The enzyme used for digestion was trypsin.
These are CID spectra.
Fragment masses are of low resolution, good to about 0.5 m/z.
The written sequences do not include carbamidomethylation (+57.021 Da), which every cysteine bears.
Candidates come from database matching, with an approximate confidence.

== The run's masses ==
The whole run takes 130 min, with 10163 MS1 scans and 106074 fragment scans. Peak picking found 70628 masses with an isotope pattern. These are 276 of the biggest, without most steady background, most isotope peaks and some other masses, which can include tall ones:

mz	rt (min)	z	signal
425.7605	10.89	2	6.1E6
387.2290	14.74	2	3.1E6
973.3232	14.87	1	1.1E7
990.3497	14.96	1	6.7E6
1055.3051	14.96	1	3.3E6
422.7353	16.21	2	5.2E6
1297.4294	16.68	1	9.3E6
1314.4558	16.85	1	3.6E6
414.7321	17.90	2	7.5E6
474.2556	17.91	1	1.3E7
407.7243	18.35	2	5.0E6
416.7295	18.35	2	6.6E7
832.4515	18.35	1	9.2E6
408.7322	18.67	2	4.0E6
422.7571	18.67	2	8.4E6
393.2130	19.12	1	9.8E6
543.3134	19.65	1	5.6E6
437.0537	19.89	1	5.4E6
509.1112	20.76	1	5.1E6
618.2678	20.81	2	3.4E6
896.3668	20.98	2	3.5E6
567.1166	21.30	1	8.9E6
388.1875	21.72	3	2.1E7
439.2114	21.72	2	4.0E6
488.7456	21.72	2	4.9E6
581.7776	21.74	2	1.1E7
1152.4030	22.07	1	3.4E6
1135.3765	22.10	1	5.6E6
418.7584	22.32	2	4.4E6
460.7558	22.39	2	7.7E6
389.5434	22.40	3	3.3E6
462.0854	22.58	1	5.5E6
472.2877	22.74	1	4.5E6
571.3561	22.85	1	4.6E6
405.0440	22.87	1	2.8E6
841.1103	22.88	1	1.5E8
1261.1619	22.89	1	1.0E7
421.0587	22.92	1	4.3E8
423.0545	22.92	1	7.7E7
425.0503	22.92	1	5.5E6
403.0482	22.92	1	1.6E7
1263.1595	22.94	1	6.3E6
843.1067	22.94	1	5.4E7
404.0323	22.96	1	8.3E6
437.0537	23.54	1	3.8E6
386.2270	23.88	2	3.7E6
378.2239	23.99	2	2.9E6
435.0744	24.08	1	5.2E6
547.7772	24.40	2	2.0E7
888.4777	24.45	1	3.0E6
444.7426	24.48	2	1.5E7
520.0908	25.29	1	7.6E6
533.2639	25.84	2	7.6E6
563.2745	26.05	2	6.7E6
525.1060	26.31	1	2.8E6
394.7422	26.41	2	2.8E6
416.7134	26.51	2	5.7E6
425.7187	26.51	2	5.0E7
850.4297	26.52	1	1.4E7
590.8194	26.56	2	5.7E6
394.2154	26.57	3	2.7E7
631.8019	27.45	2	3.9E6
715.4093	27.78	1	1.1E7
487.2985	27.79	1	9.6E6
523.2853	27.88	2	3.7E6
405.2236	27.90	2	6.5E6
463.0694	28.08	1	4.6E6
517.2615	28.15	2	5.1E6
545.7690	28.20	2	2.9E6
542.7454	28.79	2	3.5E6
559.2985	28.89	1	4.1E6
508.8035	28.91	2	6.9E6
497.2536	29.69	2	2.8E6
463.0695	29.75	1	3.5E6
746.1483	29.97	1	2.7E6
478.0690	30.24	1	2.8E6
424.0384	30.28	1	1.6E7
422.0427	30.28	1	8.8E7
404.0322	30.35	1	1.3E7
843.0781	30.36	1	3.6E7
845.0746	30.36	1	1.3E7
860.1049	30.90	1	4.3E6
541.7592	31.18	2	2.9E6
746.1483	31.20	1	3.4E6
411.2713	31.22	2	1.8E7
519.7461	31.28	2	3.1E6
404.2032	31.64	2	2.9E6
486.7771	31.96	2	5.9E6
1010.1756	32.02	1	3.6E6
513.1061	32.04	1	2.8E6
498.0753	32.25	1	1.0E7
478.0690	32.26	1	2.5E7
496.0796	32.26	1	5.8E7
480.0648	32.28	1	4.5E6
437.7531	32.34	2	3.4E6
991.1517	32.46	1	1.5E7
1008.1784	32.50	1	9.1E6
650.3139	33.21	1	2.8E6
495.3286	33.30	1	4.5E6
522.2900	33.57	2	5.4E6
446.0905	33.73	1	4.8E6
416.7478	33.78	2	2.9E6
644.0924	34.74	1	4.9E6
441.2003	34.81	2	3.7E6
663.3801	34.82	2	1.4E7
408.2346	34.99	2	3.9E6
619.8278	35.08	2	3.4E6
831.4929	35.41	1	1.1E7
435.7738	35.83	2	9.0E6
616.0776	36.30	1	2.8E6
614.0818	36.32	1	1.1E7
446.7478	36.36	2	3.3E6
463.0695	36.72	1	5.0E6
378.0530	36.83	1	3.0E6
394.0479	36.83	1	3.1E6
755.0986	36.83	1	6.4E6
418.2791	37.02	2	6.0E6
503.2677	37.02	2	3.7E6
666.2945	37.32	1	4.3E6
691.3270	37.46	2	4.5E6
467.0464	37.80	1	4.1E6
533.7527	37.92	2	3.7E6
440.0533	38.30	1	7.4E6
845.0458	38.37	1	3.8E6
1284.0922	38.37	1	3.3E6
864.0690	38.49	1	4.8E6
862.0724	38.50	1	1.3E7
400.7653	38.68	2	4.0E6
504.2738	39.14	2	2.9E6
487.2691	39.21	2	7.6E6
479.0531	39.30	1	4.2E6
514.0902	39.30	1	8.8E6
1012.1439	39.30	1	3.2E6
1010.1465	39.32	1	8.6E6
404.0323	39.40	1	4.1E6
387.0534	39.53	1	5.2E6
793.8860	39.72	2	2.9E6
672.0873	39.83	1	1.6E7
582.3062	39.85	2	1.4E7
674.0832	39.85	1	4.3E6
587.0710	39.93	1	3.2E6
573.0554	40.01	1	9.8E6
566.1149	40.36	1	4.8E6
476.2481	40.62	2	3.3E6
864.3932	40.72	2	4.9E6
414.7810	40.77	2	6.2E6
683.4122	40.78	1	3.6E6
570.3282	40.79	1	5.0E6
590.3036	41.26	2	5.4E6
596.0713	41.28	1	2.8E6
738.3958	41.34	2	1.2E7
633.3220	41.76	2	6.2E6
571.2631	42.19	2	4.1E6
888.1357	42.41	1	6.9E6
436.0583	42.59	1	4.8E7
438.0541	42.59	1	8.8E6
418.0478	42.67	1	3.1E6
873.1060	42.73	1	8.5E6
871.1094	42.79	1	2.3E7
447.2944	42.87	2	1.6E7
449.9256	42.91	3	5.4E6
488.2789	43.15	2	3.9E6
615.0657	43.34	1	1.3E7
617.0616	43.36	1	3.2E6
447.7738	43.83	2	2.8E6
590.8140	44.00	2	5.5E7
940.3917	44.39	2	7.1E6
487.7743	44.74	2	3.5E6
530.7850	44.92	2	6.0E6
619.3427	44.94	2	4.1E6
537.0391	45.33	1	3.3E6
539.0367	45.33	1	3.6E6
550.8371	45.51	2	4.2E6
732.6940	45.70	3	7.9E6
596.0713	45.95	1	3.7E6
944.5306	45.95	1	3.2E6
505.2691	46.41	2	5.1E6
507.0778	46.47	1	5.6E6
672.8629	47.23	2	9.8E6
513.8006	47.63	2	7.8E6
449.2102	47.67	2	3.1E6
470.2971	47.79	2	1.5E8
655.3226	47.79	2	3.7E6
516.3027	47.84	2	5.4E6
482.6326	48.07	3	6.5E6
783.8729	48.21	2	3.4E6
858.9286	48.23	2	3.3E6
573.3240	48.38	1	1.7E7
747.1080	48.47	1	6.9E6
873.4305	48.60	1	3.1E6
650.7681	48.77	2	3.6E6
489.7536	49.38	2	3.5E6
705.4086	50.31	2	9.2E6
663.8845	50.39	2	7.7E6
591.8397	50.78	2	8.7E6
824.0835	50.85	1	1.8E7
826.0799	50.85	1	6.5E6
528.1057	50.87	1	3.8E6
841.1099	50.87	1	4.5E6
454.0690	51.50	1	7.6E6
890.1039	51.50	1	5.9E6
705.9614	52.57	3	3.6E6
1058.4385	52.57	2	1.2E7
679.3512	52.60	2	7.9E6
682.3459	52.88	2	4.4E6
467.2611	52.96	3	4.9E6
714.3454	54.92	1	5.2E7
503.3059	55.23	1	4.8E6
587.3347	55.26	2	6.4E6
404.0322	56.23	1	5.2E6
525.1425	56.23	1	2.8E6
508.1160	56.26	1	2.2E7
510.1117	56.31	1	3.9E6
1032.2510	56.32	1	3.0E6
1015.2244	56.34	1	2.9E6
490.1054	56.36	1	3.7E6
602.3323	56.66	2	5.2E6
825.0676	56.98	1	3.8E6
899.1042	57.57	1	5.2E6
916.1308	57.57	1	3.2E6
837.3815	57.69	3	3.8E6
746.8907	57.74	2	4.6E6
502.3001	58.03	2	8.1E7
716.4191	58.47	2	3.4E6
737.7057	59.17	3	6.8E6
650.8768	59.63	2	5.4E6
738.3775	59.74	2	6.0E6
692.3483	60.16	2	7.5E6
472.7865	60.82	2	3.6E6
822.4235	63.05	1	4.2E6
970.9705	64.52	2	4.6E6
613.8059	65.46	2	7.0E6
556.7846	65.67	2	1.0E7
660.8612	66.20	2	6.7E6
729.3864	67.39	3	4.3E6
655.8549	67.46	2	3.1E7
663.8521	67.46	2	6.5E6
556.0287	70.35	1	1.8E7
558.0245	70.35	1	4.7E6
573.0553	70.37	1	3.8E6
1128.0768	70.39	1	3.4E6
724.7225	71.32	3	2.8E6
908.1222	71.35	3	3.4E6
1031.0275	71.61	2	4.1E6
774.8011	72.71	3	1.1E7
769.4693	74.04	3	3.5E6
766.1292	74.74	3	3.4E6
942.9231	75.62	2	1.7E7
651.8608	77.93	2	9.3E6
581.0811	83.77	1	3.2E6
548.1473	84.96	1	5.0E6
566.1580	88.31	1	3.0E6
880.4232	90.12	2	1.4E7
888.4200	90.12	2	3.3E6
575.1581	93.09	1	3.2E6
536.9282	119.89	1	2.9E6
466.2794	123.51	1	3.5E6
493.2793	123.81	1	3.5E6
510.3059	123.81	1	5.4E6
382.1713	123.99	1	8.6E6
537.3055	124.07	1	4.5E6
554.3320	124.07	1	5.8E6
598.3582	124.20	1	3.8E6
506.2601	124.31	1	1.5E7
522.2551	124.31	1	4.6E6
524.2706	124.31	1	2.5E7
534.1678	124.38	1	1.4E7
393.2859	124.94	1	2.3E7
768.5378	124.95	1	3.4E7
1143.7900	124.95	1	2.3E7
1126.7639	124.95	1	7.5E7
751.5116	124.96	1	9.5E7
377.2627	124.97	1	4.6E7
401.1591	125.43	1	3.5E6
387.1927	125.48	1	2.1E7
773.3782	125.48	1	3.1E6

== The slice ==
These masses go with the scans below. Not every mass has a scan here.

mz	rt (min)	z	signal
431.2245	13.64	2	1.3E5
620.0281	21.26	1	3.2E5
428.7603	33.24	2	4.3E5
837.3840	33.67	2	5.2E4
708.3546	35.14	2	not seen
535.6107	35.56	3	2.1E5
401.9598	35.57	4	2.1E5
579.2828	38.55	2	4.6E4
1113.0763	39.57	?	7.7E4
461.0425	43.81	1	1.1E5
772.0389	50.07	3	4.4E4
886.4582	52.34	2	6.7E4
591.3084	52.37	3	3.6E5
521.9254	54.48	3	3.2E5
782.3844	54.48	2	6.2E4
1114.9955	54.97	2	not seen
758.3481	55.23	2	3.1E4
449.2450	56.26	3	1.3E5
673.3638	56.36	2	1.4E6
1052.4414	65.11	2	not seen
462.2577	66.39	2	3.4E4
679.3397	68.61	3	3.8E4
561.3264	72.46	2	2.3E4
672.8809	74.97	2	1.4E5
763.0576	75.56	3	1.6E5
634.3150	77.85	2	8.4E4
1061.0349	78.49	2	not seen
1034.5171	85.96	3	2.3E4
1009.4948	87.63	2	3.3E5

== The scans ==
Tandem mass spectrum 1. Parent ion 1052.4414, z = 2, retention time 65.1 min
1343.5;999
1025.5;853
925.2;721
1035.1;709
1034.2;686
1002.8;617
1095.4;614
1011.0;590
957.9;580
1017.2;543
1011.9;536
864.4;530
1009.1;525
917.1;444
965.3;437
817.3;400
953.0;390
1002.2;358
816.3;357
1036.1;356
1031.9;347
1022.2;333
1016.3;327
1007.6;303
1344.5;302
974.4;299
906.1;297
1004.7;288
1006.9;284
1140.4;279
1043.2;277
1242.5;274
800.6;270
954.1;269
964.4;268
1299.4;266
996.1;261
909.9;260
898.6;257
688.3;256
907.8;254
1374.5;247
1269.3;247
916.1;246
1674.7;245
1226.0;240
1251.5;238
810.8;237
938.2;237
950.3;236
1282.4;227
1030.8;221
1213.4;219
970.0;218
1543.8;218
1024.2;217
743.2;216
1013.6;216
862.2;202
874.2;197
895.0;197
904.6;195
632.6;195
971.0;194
Fragment ions: 688.3 (y6), 743.2 (b8-H2O), 817.3 (y7), 862.2 (b9), 964.4 (y8), 1017.2 (y18++), 1043.2 (precursor-H2O++), 1095.4 (y9), 1140.4 (b11), 1242.5 (y10), 1269.3 (b12-H2O), 1343.5 (y11), 1344.5 (y11 13C), 1543.8 (y13)
Top candidate: ADDGSDTVTFMFESPNQDK
Conf.: 0.90

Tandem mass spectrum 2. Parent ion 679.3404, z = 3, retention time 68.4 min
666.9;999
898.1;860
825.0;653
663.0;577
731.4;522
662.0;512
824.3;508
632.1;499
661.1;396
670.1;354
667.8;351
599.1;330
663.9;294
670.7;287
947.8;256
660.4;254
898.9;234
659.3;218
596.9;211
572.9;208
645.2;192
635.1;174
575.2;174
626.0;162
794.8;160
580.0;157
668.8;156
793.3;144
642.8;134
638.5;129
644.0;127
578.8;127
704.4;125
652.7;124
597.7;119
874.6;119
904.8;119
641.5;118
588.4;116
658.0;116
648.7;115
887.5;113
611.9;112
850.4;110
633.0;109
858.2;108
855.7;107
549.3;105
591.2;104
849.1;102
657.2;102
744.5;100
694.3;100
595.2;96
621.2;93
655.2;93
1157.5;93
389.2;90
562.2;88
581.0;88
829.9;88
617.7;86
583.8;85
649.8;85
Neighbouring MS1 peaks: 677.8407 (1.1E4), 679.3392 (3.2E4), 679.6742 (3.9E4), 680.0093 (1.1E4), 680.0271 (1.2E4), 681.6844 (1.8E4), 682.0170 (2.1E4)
Fragment ions: 389.2 (b4), 562.2 (y4-H2O), 575.2 (b5), 599.1 (y14+++), 632.1 (y15+++), 666.9 (y11++), 704.4 (b6), 731.4 (y12++), 793.3 (b14++), 824.3 (y13++), 858.2 (b15++ or b8), 898.1 (y14++), 947.8 (y15++)
Top candidate: AAVFWEPGRPLTMEEFR
Conf.: 0.99

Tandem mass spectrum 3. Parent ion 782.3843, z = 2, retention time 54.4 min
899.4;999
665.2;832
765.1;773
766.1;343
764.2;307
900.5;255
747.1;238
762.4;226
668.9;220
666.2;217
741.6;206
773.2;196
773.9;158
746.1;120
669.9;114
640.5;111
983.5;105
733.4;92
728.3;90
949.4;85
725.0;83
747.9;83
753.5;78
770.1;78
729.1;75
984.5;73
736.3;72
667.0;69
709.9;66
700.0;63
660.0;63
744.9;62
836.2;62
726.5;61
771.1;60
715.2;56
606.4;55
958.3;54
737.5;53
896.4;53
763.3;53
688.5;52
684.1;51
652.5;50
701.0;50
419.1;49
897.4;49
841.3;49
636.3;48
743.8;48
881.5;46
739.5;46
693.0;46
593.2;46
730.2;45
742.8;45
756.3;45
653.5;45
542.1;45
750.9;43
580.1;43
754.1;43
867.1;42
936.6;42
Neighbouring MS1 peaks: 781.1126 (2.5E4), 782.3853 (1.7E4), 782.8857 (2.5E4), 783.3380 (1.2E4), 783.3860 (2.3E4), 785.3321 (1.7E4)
Fragment ions: 419.1 (b3), 606.4 (y6), 665.2 (b5), 666.2 (b5 13C), 762.4 (b6), 763.3 (b6 13C), 773.2 (precursor-H2O++), 841.3 (b7-H2O), 881.5 (y9-H2O), 899.4 (y9), 900.5 (y9 13C)
Top candidate: RFDMDPPVGPFGTK
Conf.: 0.90

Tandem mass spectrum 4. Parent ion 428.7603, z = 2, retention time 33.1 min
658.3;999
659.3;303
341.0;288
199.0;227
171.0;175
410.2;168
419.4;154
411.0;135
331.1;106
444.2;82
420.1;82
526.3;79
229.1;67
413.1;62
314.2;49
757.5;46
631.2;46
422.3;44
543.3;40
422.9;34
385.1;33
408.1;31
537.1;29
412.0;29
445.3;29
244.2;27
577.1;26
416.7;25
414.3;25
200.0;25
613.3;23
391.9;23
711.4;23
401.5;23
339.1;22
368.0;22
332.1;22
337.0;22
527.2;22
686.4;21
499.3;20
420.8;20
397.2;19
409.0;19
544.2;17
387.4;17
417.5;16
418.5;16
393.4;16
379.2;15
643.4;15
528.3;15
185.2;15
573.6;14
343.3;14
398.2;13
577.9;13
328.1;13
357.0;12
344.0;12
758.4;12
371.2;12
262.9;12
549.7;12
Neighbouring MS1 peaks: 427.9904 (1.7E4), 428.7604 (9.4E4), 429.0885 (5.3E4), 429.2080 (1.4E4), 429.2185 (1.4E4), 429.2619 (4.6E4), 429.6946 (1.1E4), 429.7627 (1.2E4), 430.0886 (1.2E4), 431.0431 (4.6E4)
Fragment ions: 171.0 (a2), 199.0 (b2), 244.2 (y2), 331.1 (y3), 413.1 (b4), 444.2 (y4), 445.3 (y4 13C), 543.3 (y5), 544.2 (y5 13C), 613.3 (b6), 658.3 (y6), 659.3 (y6 13C), 757.5 (y7), 758.4 (y7 13C)
Top candidate: VVDVLSPK
Conf.: 0.99

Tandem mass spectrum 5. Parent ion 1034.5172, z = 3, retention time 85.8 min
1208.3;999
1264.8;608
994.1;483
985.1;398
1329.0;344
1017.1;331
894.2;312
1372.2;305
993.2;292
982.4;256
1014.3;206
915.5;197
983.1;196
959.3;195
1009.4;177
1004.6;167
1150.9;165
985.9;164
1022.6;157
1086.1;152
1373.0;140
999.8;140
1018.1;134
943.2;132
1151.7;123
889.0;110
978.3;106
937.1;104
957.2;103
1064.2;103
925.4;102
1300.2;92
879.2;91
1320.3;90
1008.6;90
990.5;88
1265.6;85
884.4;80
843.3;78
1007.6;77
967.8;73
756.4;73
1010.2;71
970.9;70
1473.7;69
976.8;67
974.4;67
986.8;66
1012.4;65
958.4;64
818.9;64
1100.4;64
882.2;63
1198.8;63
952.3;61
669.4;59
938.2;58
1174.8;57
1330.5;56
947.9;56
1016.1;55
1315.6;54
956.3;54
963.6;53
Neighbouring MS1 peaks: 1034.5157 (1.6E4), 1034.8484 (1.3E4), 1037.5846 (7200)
Fragment ions: 669.4 (b7-H2O), 894.2 (y18++), 915.5 (y27+++), 963.6 (y9), 985.1 (y20-H2O++), 994.1 (y20++), 1086.1 (y22++), 1100.4 (y10), 1150.9 (y23++), 1208.3 (y24++), 1264.8 (y25++), 1315.6 (b13), 1329.0 (y26++), 1372.2 (y27++)
Top candidate: GVTTSQLDELAAETAAALTASHPDYASLAAR
Conf.: 0.90

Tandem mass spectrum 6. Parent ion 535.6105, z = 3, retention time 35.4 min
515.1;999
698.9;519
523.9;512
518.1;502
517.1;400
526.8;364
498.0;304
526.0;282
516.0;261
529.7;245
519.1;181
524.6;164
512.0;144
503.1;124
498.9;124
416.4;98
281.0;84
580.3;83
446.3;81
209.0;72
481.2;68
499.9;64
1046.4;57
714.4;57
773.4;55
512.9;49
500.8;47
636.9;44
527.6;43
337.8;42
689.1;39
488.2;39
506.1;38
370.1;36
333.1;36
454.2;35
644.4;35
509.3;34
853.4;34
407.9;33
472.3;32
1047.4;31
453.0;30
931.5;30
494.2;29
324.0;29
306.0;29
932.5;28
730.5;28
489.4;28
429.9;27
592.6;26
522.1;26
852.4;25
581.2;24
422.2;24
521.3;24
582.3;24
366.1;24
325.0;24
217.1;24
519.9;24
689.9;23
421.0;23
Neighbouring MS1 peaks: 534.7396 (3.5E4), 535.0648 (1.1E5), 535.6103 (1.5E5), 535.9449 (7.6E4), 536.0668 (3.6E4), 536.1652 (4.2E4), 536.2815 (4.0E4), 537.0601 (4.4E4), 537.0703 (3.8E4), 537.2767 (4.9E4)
Fragment ions: 209.0 (b2), 333.1 (y2), 337.8 (b7++), 366.1 (b8++), 416.4 (b9++), 422.2 (b5), 446.3 (y3), 512.0 (y14+++), 523.9 (y9++), 529.7 (precursor-H2O+++), 580.3 (b12++), 636.9 (b13++), 644.4 (y5), 698.9 (y13++), 773.4 (y6), 931.5 (y8), 1046.4 (y9), 1047.4 (y9 13C)
Top candidate: AHGGVHDGTEVVLWK
Conf.: 0.99

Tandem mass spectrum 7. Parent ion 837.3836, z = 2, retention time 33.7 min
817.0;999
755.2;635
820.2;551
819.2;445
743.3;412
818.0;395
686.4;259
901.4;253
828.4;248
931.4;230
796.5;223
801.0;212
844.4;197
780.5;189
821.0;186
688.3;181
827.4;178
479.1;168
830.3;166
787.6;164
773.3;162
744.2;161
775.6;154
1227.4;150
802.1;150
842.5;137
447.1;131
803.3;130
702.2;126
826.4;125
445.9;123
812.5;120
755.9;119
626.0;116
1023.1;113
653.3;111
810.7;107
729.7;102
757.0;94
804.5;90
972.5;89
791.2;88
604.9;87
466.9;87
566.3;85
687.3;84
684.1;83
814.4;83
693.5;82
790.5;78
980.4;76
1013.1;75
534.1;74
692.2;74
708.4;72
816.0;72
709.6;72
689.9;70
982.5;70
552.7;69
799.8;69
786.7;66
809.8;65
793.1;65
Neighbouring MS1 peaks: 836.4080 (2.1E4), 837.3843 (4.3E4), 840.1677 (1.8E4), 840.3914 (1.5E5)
Fragment ions: 447.1 (y5), 686.4 (y8), 687.3 (y8 13C), 702.2 (b7), 743.3 (y9), 744.2 (y9 13C), 755.2 (b8-H2O), 773.3 (b8), 826.4 (b9-H2O), 828.4 (precursor-H2O++), 830.3 (y10), 844.4 (b9), 901.4 (y11), 931.4 (b10), 972.5 (y12), 1227.4 (b14)
Top candidate: [Acetyl]-AEETGATAASGPAAGGEGK
Conf.: 0.90

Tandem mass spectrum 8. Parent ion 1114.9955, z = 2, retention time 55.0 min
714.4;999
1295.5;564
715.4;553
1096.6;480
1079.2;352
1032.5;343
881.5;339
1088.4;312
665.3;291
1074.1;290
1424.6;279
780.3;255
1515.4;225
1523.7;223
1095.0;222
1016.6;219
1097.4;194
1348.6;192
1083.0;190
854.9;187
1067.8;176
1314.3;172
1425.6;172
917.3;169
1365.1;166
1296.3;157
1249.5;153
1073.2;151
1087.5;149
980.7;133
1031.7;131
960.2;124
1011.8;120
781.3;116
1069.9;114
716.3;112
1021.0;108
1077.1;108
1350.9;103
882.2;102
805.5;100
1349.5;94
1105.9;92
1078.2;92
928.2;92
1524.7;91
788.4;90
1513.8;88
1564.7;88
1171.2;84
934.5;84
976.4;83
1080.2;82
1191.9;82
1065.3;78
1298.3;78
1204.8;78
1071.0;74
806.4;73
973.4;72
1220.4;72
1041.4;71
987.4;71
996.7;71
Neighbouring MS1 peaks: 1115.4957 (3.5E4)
Fragment ions: 665.3 (y7), 780.3 (y8), 781.3 (y8 13C), 788.4 (b6-NH3), 881.5 (y9), 917.3 (b7-NH3), 934.5 (b7), 973.4 (b8-H2O), 1105.9 (precursor-H2O++), 1220.4 (y12-H2O), 1249.5 (b10), 1295.5 (y13), 1296.3 (y13 13C), 1348.6 (b11), 1349.5 (b11 13C), 1424.6 (y14), 1425.6 (y14 13C), 1523.7 (y15), 1524.7 (y15 13C), 1564.7 (b13)
Top candidate: IWENYVEGEEVTN[Deamidated]GSASESK
Conf.: 0.90

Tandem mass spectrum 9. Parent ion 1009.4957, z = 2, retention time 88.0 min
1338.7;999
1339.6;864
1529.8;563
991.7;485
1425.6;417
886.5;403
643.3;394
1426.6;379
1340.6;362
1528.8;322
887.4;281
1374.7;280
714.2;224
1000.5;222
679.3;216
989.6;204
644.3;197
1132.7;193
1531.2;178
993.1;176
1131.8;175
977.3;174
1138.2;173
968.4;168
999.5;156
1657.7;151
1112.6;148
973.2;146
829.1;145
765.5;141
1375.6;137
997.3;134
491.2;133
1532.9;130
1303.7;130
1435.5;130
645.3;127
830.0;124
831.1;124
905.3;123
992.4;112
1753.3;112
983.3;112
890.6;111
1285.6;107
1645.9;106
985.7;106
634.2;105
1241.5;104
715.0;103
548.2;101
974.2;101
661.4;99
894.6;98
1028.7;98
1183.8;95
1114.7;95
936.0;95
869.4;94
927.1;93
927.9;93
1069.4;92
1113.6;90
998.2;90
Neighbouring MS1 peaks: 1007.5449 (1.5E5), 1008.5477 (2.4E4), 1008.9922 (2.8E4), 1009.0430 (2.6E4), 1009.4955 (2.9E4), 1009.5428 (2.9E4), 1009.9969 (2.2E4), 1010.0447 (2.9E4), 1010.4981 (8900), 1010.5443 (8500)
Fragment ions: 661.4 (b6-H2O), 679.3 (b6), 1241.5 (y11), 1338.7 (y12), 1339.6 (y12 13C), 1425.6 (y13), 1426.6 (y13 13C), 1529.8 (b14)
Top candidate: TYVDLSPGEFDSFADILK at M+1
Conf.: 0.60

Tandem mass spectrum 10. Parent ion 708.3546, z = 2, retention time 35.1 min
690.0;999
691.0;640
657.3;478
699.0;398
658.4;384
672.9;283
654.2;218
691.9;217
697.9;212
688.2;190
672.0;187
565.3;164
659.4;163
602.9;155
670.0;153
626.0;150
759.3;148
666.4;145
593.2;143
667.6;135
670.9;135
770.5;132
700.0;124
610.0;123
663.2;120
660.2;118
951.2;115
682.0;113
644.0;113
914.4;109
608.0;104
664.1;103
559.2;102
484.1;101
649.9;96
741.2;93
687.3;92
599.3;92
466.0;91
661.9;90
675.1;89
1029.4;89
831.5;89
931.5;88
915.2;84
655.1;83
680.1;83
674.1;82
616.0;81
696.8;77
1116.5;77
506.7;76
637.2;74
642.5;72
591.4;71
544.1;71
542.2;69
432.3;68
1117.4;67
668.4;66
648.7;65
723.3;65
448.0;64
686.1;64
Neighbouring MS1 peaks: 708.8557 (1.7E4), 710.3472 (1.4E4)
Fragment ions: 484.1 (b5-H2O), 559.2 (b6), 644.0 (y14++), 657.3 (y7), 699.0 (precursor-H2O++), 759.3 (b8), 770.5 (y8), 914.4 (y10), 1029.4 (y11), 1116.5 (y12), 1117.4 (y12 13C)
Top candidate: EAVSDGSLPEGGVAK
Conf.: 0.99

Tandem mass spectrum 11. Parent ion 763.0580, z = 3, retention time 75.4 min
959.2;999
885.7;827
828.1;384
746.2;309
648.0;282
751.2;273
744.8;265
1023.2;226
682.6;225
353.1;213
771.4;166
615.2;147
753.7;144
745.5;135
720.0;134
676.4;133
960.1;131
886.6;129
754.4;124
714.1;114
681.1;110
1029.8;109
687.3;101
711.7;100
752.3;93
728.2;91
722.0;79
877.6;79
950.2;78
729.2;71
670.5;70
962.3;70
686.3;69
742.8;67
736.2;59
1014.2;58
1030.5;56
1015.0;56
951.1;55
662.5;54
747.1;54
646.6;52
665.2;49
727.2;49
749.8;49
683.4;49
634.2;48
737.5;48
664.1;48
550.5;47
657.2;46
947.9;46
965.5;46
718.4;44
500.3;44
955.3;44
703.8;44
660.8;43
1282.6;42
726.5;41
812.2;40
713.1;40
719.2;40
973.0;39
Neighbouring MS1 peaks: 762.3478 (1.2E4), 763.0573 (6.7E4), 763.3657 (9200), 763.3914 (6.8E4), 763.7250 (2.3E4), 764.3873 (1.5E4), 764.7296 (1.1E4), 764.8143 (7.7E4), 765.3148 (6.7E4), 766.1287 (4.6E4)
Fragment ions: 353.1 (b3-H2O), 500.3 (b4-H2O), 550.5 (y9++), 615.2 (b5-H2O), 648.0 (y11-H2O++), 682.6 (y17+++), 686.3 (y6), 714.1 (y12++), 744.8 (b12++), 746.2 (b6), 747.1 (b6 13C), 771.4 (y13++), 828.1 (y14++), 885.7 (y15++), 959.2 (y16++), 1023.2 (y17++)
Top candidate: ELQFDLDNNVHYLDITPLK
Conf.: 0.99

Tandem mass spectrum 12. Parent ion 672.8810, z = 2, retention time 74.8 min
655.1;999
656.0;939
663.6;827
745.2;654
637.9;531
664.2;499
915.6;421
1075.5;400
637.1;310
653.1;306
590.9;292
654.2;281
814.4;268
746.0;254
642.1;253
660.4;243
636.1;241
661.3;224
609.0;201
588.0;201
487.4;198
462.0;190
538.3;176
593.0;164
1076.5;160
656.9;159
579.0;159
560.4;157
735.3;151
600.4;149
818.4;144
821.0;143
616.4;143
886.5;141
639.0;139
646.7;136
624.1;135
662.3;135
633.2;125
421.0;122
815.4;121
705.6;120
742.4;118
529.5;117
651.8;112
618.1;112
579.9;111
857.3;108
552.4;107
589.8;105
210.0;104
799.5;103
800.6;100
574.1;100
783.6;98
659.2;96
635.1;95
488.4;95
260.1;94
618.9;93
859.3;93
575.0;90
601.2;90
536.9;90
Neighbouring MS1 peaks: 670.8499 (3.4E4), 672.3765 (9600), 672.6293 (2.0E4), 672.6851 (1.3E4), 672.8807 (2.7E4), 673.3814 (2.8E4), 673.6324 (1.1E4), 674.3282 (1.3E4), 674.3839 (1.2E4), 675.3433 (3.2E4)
Fragment ions: 260.1 (y2), 487.4 (y4), 538.3 (y9++), 588.0 (y10++), 600.4 (y5), 616.4 (y11++), 663.6 (precursor-H2O++), 814.4 (y7), 815.4 (y7 13C), 915.6 (y8), 1075.5 (y9), 1076.5 (y9 13C)
Top candidate: LGVCTDVLNLLK
Conf.: 0.99

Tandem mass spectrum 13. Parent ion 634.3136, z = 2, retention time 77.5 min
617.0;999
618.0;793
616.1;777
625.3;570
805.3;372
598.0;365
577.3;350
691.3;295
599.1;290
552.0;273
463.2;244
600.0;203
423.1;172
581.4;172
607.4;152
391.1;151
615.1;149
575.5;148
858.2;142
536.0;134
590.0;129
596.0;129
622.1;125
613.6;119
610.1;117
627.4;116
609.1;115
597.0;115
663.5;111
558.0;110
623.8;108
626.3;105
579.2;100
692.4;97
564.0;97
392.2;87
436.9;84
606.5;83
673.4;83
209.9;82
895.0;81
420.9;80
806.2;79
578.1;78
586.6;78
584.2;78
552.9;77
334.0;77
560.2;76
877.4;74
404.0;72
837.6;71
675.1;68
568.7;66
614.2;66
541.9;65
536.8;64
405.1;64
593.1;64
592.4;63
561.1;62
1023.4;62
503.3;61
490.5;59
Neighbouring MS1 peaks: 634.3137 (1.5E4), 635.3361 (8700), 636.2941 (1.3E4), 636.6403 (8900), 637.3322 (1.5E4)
Fragment ions: 334.0 (b3), 463.2 (b4), 560.2 (b5-NH3), 577.3 (b5), 578.1 (b5 13C), 625.3 (precursor-H2O++), 673.4 (y6-H2O), 691.3 (y6), 692.4 (y6 13C), 805.3 (y7), 806.2 (y7 13C), 858.2 (b8-H2O), 1023.4 (b9)
Top candidate: GYIENPTTM[Oxidation]LL
Conf.: 0.90

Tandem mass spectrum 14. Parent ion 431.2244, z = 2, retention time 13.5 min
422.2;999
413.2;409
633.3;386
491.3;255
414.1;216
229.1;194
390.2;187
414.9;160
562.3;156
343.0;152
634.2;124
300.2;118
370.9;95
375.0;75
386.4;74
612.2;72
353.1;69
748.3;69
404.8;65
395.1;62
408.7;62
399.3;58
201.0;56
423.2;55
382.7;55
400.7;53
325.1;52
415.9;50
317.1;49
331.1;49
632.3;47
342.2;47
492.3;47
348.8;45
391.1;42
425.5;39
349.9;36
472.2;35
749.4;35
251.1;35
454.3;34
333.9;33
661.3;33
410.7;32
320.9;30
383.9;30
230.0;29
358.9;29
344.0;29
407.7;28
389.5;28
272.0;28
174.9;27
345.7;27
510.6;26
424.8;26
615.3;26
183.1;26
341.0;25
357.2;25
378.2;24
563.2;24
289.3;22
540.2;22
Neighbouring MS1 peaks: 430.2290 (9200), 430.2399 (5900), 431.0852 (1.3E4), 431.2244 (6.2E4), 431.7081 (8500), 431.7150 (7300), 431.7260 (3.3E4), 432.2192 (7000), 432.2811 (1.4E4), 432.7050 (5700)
Fragment ions: 201.0 (a2), 229.1 (b2), 289.3 (y2), 300.2 (b3), 390.2 (y3), 391.1 (y3 13C), 422.2 (precursor-H2O++), 472.2 (b5), 491.3 (y4), 492.3 (y4 13C), 562.3 (y5), 563.2 (y5 13C), 615.3 (y6-H2O), 633.3 (y6), 634.2 (y6 13C), 748.3 (y7), 749.4 (y7 13C)
Top candidate: IDAATTNR
Conf.: 0.99

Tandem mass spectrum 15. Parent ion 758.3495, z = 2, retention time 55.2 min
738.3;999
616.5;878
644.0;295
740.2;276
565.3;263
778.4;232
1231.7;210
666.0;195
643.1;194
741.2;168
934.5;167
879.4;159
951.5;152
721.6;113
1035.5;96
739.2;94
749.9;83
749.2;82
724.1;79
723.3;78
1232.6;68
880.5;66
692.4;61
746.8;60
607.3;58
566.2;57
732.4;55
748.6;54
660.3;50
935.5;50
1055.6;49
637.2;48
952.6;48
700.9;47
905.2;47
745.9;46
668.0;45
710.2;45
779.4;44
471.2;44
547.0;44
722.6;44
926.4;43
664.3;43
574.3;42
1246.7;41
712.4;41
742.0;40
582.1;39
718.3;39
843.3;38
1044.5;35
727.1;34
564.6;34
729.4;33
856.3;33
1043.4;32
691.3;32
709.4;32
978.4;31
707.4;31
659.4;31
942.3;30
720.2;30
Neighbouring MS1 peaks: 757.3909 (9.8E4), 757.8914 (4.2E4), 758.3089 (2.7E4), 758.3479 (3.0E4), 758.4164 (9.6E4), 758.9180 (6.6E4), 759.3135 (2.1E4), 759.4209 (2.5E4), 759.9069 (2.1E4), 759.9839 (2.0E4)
Fragment ions: 574.3 (y5), 637.2 (b6), 720.2 (b7-H2O), 738.3 (b7), 739.2 (b7 13C), 749.2 (precursor-H2O++), 778.4 (y7), 779.4 (y7 13C), 879.4 (y8), 880.5 (y8 13C), 942.3 (b9), 978.4 (y9)
Top candidate: GGYMEVTGFNADVR
Conf.: 0.98

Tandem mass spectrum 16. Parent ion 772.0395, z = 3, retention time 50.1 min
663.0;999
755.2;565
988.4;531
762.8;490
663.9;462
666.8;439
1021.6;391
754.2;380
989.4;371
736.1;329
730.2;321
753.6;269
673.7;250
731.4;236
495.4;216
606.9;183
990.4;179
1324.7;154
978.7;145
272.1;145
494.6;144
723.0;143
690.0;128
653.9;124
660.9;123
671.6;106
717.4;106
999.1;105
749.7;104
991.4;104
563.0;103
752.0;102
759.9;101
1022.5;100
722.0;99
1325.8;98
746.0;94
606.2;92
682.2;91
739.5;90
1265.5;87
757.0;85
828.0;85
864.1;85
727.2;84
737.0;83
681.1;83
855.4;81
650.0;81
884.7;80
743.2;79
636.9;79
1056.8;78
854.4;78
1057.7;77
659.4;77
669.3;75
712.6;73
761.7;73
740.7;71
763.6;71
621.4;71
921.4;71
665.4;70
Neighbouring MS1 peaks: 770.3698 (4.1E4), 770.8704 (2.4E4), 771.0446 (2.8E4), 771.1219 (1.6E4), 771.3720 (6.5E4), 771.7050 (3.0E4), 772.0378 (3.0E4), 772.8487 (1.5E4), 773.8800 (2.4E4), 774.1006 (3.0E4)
Fragment ions: 272.1 (y2), 606.2 (b11++), 653.9 (b12-H2O++), 659.4 (y11-H2O++), 663.0 (b12++), 666.8 (y17+++), 988.4 (y8), 989.4 (y8 13C), 999.1 (y17++), 1056.8 (y18++), 1324.7 (b12), 1325.8 (b12 13C)
Top candidate: SLDPPDRPVAYIPENTCDPR at M+2
Conf.: 0.35

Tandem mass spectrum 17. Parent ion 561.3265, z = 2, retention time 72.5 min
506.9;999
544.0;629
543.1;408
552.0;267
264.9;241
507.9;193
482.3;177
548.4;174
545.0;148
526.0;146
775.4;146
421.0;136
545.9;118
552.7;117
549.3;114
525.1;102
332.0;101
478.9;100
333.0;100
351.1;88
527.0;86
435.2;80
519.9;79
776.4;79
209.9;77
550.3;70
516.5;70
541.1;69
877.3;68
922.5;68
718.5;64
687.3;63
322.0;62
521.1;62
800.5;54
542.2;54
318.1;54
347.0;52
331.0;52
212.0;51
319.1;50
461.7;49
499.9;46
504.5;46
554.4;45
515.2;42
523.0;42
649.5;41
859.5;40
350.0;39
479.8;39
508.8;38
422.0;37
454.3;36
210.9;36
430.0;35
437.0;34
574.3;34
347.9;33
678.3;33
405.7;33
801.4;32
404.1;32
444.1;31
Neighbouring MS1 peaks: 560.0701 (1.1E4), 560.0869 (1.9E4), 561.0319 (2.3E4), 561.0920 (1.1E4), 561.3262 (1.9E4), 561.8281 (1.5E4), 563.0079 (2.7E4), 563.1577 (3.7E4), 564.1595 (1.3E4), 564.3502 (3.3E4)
Fragment ions: 322.0 (y2), 404.1 (b5), 435.2 (y3), 526.0 (y10++), 548.4 (y4), 574.3 (b7), 687.3 (b8), 718.5 (y6), 775.4 (y7), 776.4 (y7 13C), 800.5 (b9), 801.4 (b9 13C), 922.5 (y8)
Top candidate: AGAFGGLILFR
Conf.: 0.99

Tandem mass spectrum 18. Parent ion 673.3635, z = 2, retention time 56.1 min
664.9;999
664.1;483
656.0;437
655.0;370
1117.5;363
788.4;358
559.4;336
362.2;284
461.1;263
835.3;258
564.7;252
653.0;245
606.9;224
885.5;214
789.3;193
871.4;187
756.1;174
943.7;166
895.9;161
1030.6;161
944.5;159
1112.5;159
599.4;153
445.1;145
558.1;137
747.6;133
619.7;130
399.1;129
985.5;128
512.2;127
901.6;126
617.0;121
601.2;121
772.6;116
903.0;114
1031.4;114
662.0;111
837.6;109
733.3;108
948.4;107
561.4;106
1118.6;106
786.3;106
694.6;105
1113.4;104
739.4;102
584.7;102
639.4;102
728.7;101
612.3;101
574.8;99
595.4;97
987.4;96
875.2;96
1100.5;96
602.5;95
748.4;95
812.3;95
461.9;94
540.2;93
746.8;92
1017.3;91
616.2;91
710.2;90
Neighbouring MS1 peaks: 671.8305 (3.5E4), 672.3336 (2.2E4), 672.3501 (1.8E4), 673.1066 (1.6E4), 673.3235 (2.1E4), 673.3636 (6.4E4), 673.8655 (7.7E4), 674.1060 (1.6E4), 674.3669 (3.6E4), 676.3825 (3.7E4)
Fragment ions: 362.2 (y4), 445.1 (b4), 461.1 (y5), 461.9 (y5 13C), 540.2 (b5-H2O), 558.1 (b5), 559.4 (y11++), 664.1 (precursor-H2O++), 786.3 (b7), 788.4 (y8), 789.3 (y8 13C), 885.5 (b8), 901.6 (y9), 1030.6 (y10), 1031.4 (y10 13C), 1112.5 (b11), 1113.4 (b11 13C), 1117.5 (y11), 1118.6 (y11 13C)
Top candidate: VESEILDVVGASK
Conf.: 0.99

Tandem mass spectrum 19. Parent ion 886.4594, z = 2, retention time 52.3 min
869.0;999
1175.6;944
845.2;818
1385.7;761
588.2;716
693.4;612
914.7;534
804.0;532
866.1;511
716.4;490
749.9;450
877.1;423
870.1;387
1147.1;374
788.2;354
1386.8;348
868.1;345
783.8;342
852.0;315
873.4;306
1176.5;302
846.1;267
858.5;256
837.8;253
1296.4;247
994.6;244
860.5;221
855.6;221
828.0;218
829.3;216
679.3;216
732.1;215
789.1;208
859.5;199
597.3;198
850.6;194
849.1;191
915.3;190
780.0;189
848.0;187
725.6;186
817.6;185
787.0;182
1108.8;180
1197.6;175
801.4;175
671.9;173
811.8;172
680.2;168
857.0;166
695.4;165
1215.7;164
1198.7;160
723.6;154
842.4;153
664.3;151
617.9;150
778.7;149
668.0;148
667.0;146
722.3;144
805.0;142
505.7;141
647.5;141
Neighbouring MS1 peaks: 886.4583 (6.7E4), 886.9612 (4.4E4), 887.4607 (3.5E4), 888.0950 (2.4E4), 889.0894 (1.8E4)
Fragment ions: 588.2 (y10++), 597.3 (b6), 693.4 (y12++), 749.9 (y13++), 877.1 (precursor-H2O++), 915.3 (y8), 1175.6 (y10), 1176.5 (y10 13C), 1197.6 (b11), 1198.7 (b11 13C), 1385.7 (y12), 1386.8 (y12 13C)
Top candidate: SGEIPIPYKPDVDVDK
Conf.: 0.99

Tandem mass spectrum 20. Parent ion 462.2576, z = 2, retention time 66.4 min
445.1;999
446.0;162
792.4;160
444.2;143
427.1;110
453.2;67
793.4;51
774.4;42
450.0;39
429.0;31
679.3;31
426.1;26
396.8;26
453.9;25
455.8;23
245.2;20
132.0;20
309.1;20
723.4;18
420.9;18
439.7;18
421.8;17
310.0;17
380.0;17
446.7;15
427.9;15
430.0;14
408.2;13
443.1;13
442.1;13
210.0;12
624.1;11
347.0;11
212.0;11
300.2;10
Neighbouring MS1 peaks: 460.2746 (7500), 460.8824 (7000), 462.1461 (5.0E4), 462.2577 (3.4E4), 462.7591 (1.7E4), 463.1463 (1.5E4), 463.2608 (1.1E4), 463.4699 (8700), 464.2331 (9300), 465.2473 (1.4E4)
Fragment ions: 245.2 (y2), 408.2 (y3), 453.2 (precursor-H2O++), 679.3 (b6), 774.4 (b7-H2O), 792.4 (b7), 793.4 (b7 13C)
Top candidate: TVVESYLL
Conf.: 0.99

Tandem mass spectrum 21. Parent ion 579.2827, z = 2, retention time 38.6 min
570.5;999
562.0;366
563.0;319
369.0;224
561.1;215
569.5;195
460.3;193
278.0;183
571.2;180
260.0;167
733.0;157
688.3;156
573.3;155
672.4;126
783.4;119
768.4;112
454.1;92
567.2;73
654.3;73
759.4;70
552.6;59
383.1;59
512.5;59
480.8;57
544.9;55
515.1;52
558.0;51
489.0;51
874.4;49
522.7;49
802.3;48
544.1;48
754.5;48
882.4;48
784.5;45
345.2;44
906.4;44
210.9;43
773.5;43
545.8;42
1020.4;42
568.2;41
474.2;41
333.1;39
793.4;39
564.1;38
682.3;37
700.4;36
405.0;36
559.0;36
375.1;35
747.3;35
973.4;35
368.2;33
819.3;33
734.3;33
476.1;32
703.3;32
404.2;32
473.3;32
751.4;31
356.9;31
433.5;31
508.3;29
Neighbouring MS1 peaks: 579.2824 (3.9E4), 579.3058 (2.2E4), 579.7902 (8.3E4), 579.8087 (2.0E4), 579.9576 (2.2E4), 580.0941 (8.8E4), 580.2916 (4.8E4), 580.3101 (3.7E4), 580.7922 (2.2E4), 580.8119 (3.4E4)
Fragment ions: 333.1 (y3), 375.1 (b4), 404.2 (y4), 567.2 (y5), 570.5 (precursor-H2O++), 571.2 (precursor-NH3++), 573.3 (b6-H2O), 654.3 (y6), 754.5 (b7), 783.4 (y7), 784.5 (y7 13C), 882.4 (y8)
Top candidate: AGFVESYASAR
Conf.: 0.99

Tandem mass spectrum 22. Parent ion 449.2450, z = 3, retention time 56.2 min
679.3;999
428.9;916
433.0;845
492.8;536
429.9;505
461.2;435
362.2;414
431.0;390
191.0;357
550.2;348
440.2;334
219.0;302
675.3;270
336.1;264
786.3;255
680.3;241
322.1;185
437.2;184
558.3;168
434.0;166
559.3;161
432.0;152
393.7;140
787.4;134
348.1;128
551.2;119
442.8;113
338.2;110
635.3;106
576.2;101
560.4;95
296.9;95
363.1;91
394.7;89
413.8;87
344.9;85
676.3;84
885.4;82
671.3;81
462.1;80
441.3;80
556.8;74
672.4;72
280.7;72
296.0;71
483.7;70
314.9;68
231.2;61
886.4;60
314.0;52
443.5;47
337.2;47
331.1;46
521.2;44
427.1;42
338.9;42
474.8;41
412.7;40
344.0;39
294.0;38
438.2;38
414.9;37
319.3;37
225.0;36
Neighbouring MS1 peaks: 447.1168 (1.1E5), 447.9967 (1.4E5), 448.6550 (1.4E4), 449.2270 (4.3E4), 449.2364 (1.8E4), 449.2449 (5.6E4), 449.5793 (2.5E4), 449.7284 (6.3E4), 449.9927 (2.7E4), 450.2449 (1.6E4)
The same neutral mass as scan 18, at another charge and at about the same time. The peaks in common include that scan's b5, b7, b8, y4 and y5.
Fragment ions: 231.2 (y5++), 280.7 (y6++), 336.1 (b6++), 338.2 (y7++), 362.2 (y4), 363.1 (y4 13C), 393.7 (b7++), 427.1 (b4-H2O), 461.2 (y5), 462.1 (y5 13C), 483.7 (b9-H2O++), 492.8 (b9++), 521.2 (b10++), 556.8 (b11++), 558.3 (b5), 671.3 (b6), 675.3 (y7), 676.3 (y7 13C), 786.3 (b7), 787.4 (b7 13C), 885.4 (b8)
Top candidate: VESEILDVVGASK
Conf.: 0.99

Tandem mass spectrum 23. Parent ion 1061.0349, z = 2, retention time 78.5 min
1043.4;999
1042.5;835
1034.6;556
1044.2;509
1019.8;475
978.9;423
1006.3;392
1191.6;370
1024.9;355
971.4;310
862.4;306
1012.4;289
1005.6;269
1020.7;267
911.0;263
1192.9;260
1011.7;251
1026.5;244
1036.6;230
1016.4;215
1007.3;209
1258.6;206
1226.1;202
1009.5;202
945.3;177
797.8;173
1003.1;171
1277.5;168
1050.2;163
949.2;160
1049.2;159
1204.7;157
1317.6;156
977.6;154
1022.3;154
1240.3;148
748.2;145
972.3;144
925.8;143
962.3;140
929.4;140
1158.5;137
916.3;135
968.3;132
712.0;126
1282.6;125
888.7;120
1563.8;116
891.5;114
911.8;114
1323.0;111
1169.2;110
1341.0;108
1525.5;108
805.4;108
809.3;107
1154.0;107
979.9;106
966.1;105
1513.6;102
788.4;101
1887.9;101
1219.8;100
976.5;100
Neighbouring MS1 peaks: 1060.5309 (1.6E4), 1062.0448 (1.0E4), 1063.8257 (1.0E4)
Fragment ions: 788.4 (a8 or y7-NH3), 805.4 (y7), 862.4 (y8), 929.4 (b9), 1016.4 (b10), 1191.6 (y11), 1258.6 (b12), 1513.6 (b15-H2O)
Top candidate: ELADATQSLSELGSELEISK at M+1
Conf.: 0.60

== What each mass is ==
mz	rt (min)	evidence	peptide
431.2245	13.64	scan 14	IDAATTNR
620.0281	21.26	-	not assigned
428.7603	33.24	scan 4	VVDVLSPK
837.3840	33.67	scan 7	[Acetyl]-AEETGATAASGPAAGGEGK
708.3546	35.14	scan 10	EAVSDGSLPEGGVAK
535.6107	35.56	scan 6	AHGGVHDGTEVVLWK
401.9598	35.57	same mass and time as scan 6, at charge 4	AHGGVHDGTEVVLWK
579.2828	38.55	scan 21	AGFVESYASAR
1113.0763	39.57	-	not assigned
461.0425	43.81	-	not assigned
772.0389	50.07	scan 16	SLDPPDRPVAYIPENTCDPR at M+2 (only a guess)
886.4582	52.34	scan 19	SGEIPIPYKPDVDVDK
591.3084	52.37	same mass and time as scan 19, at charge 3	SGEIPIPYKPDVDVDK
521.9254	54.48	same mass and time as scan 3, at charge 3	RFDMDPPVGPFGTK
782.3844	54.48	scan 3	RFDMDPPVGPFGTK
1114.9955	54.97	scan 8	IWENYVEGEEVTN[Deamidated]GSASESK
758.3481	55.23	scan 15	GGYMEVTGFNADVR
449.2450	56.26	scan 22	VESEILDVVGASK
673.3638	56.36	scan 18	VESEILDVVGASK
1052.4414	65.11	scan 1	ADDGSDTVTFMFESPNQDK
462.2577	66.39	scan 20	TVVESYLL
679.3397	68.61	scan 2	AAVFWEPGRPLTMEEFR
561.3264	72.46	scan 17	AGAFGGLILFR
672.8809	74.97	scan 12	LGVCTDVLNLLK
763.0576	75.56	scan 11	ELQFDLDNNVHYLDITPLK
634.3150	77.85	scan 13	GYIENPTTM[Oxidation]LL
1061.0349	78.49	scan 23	ELADATQSLSELGSELEISK at M+1 (uncertain)
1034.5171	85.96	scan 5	GVTTSQLDELAAETAAALTASHPDYASLAAR
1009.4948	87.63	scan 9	TYVDLSPGEFDSFADILK at M+1 (uncertain)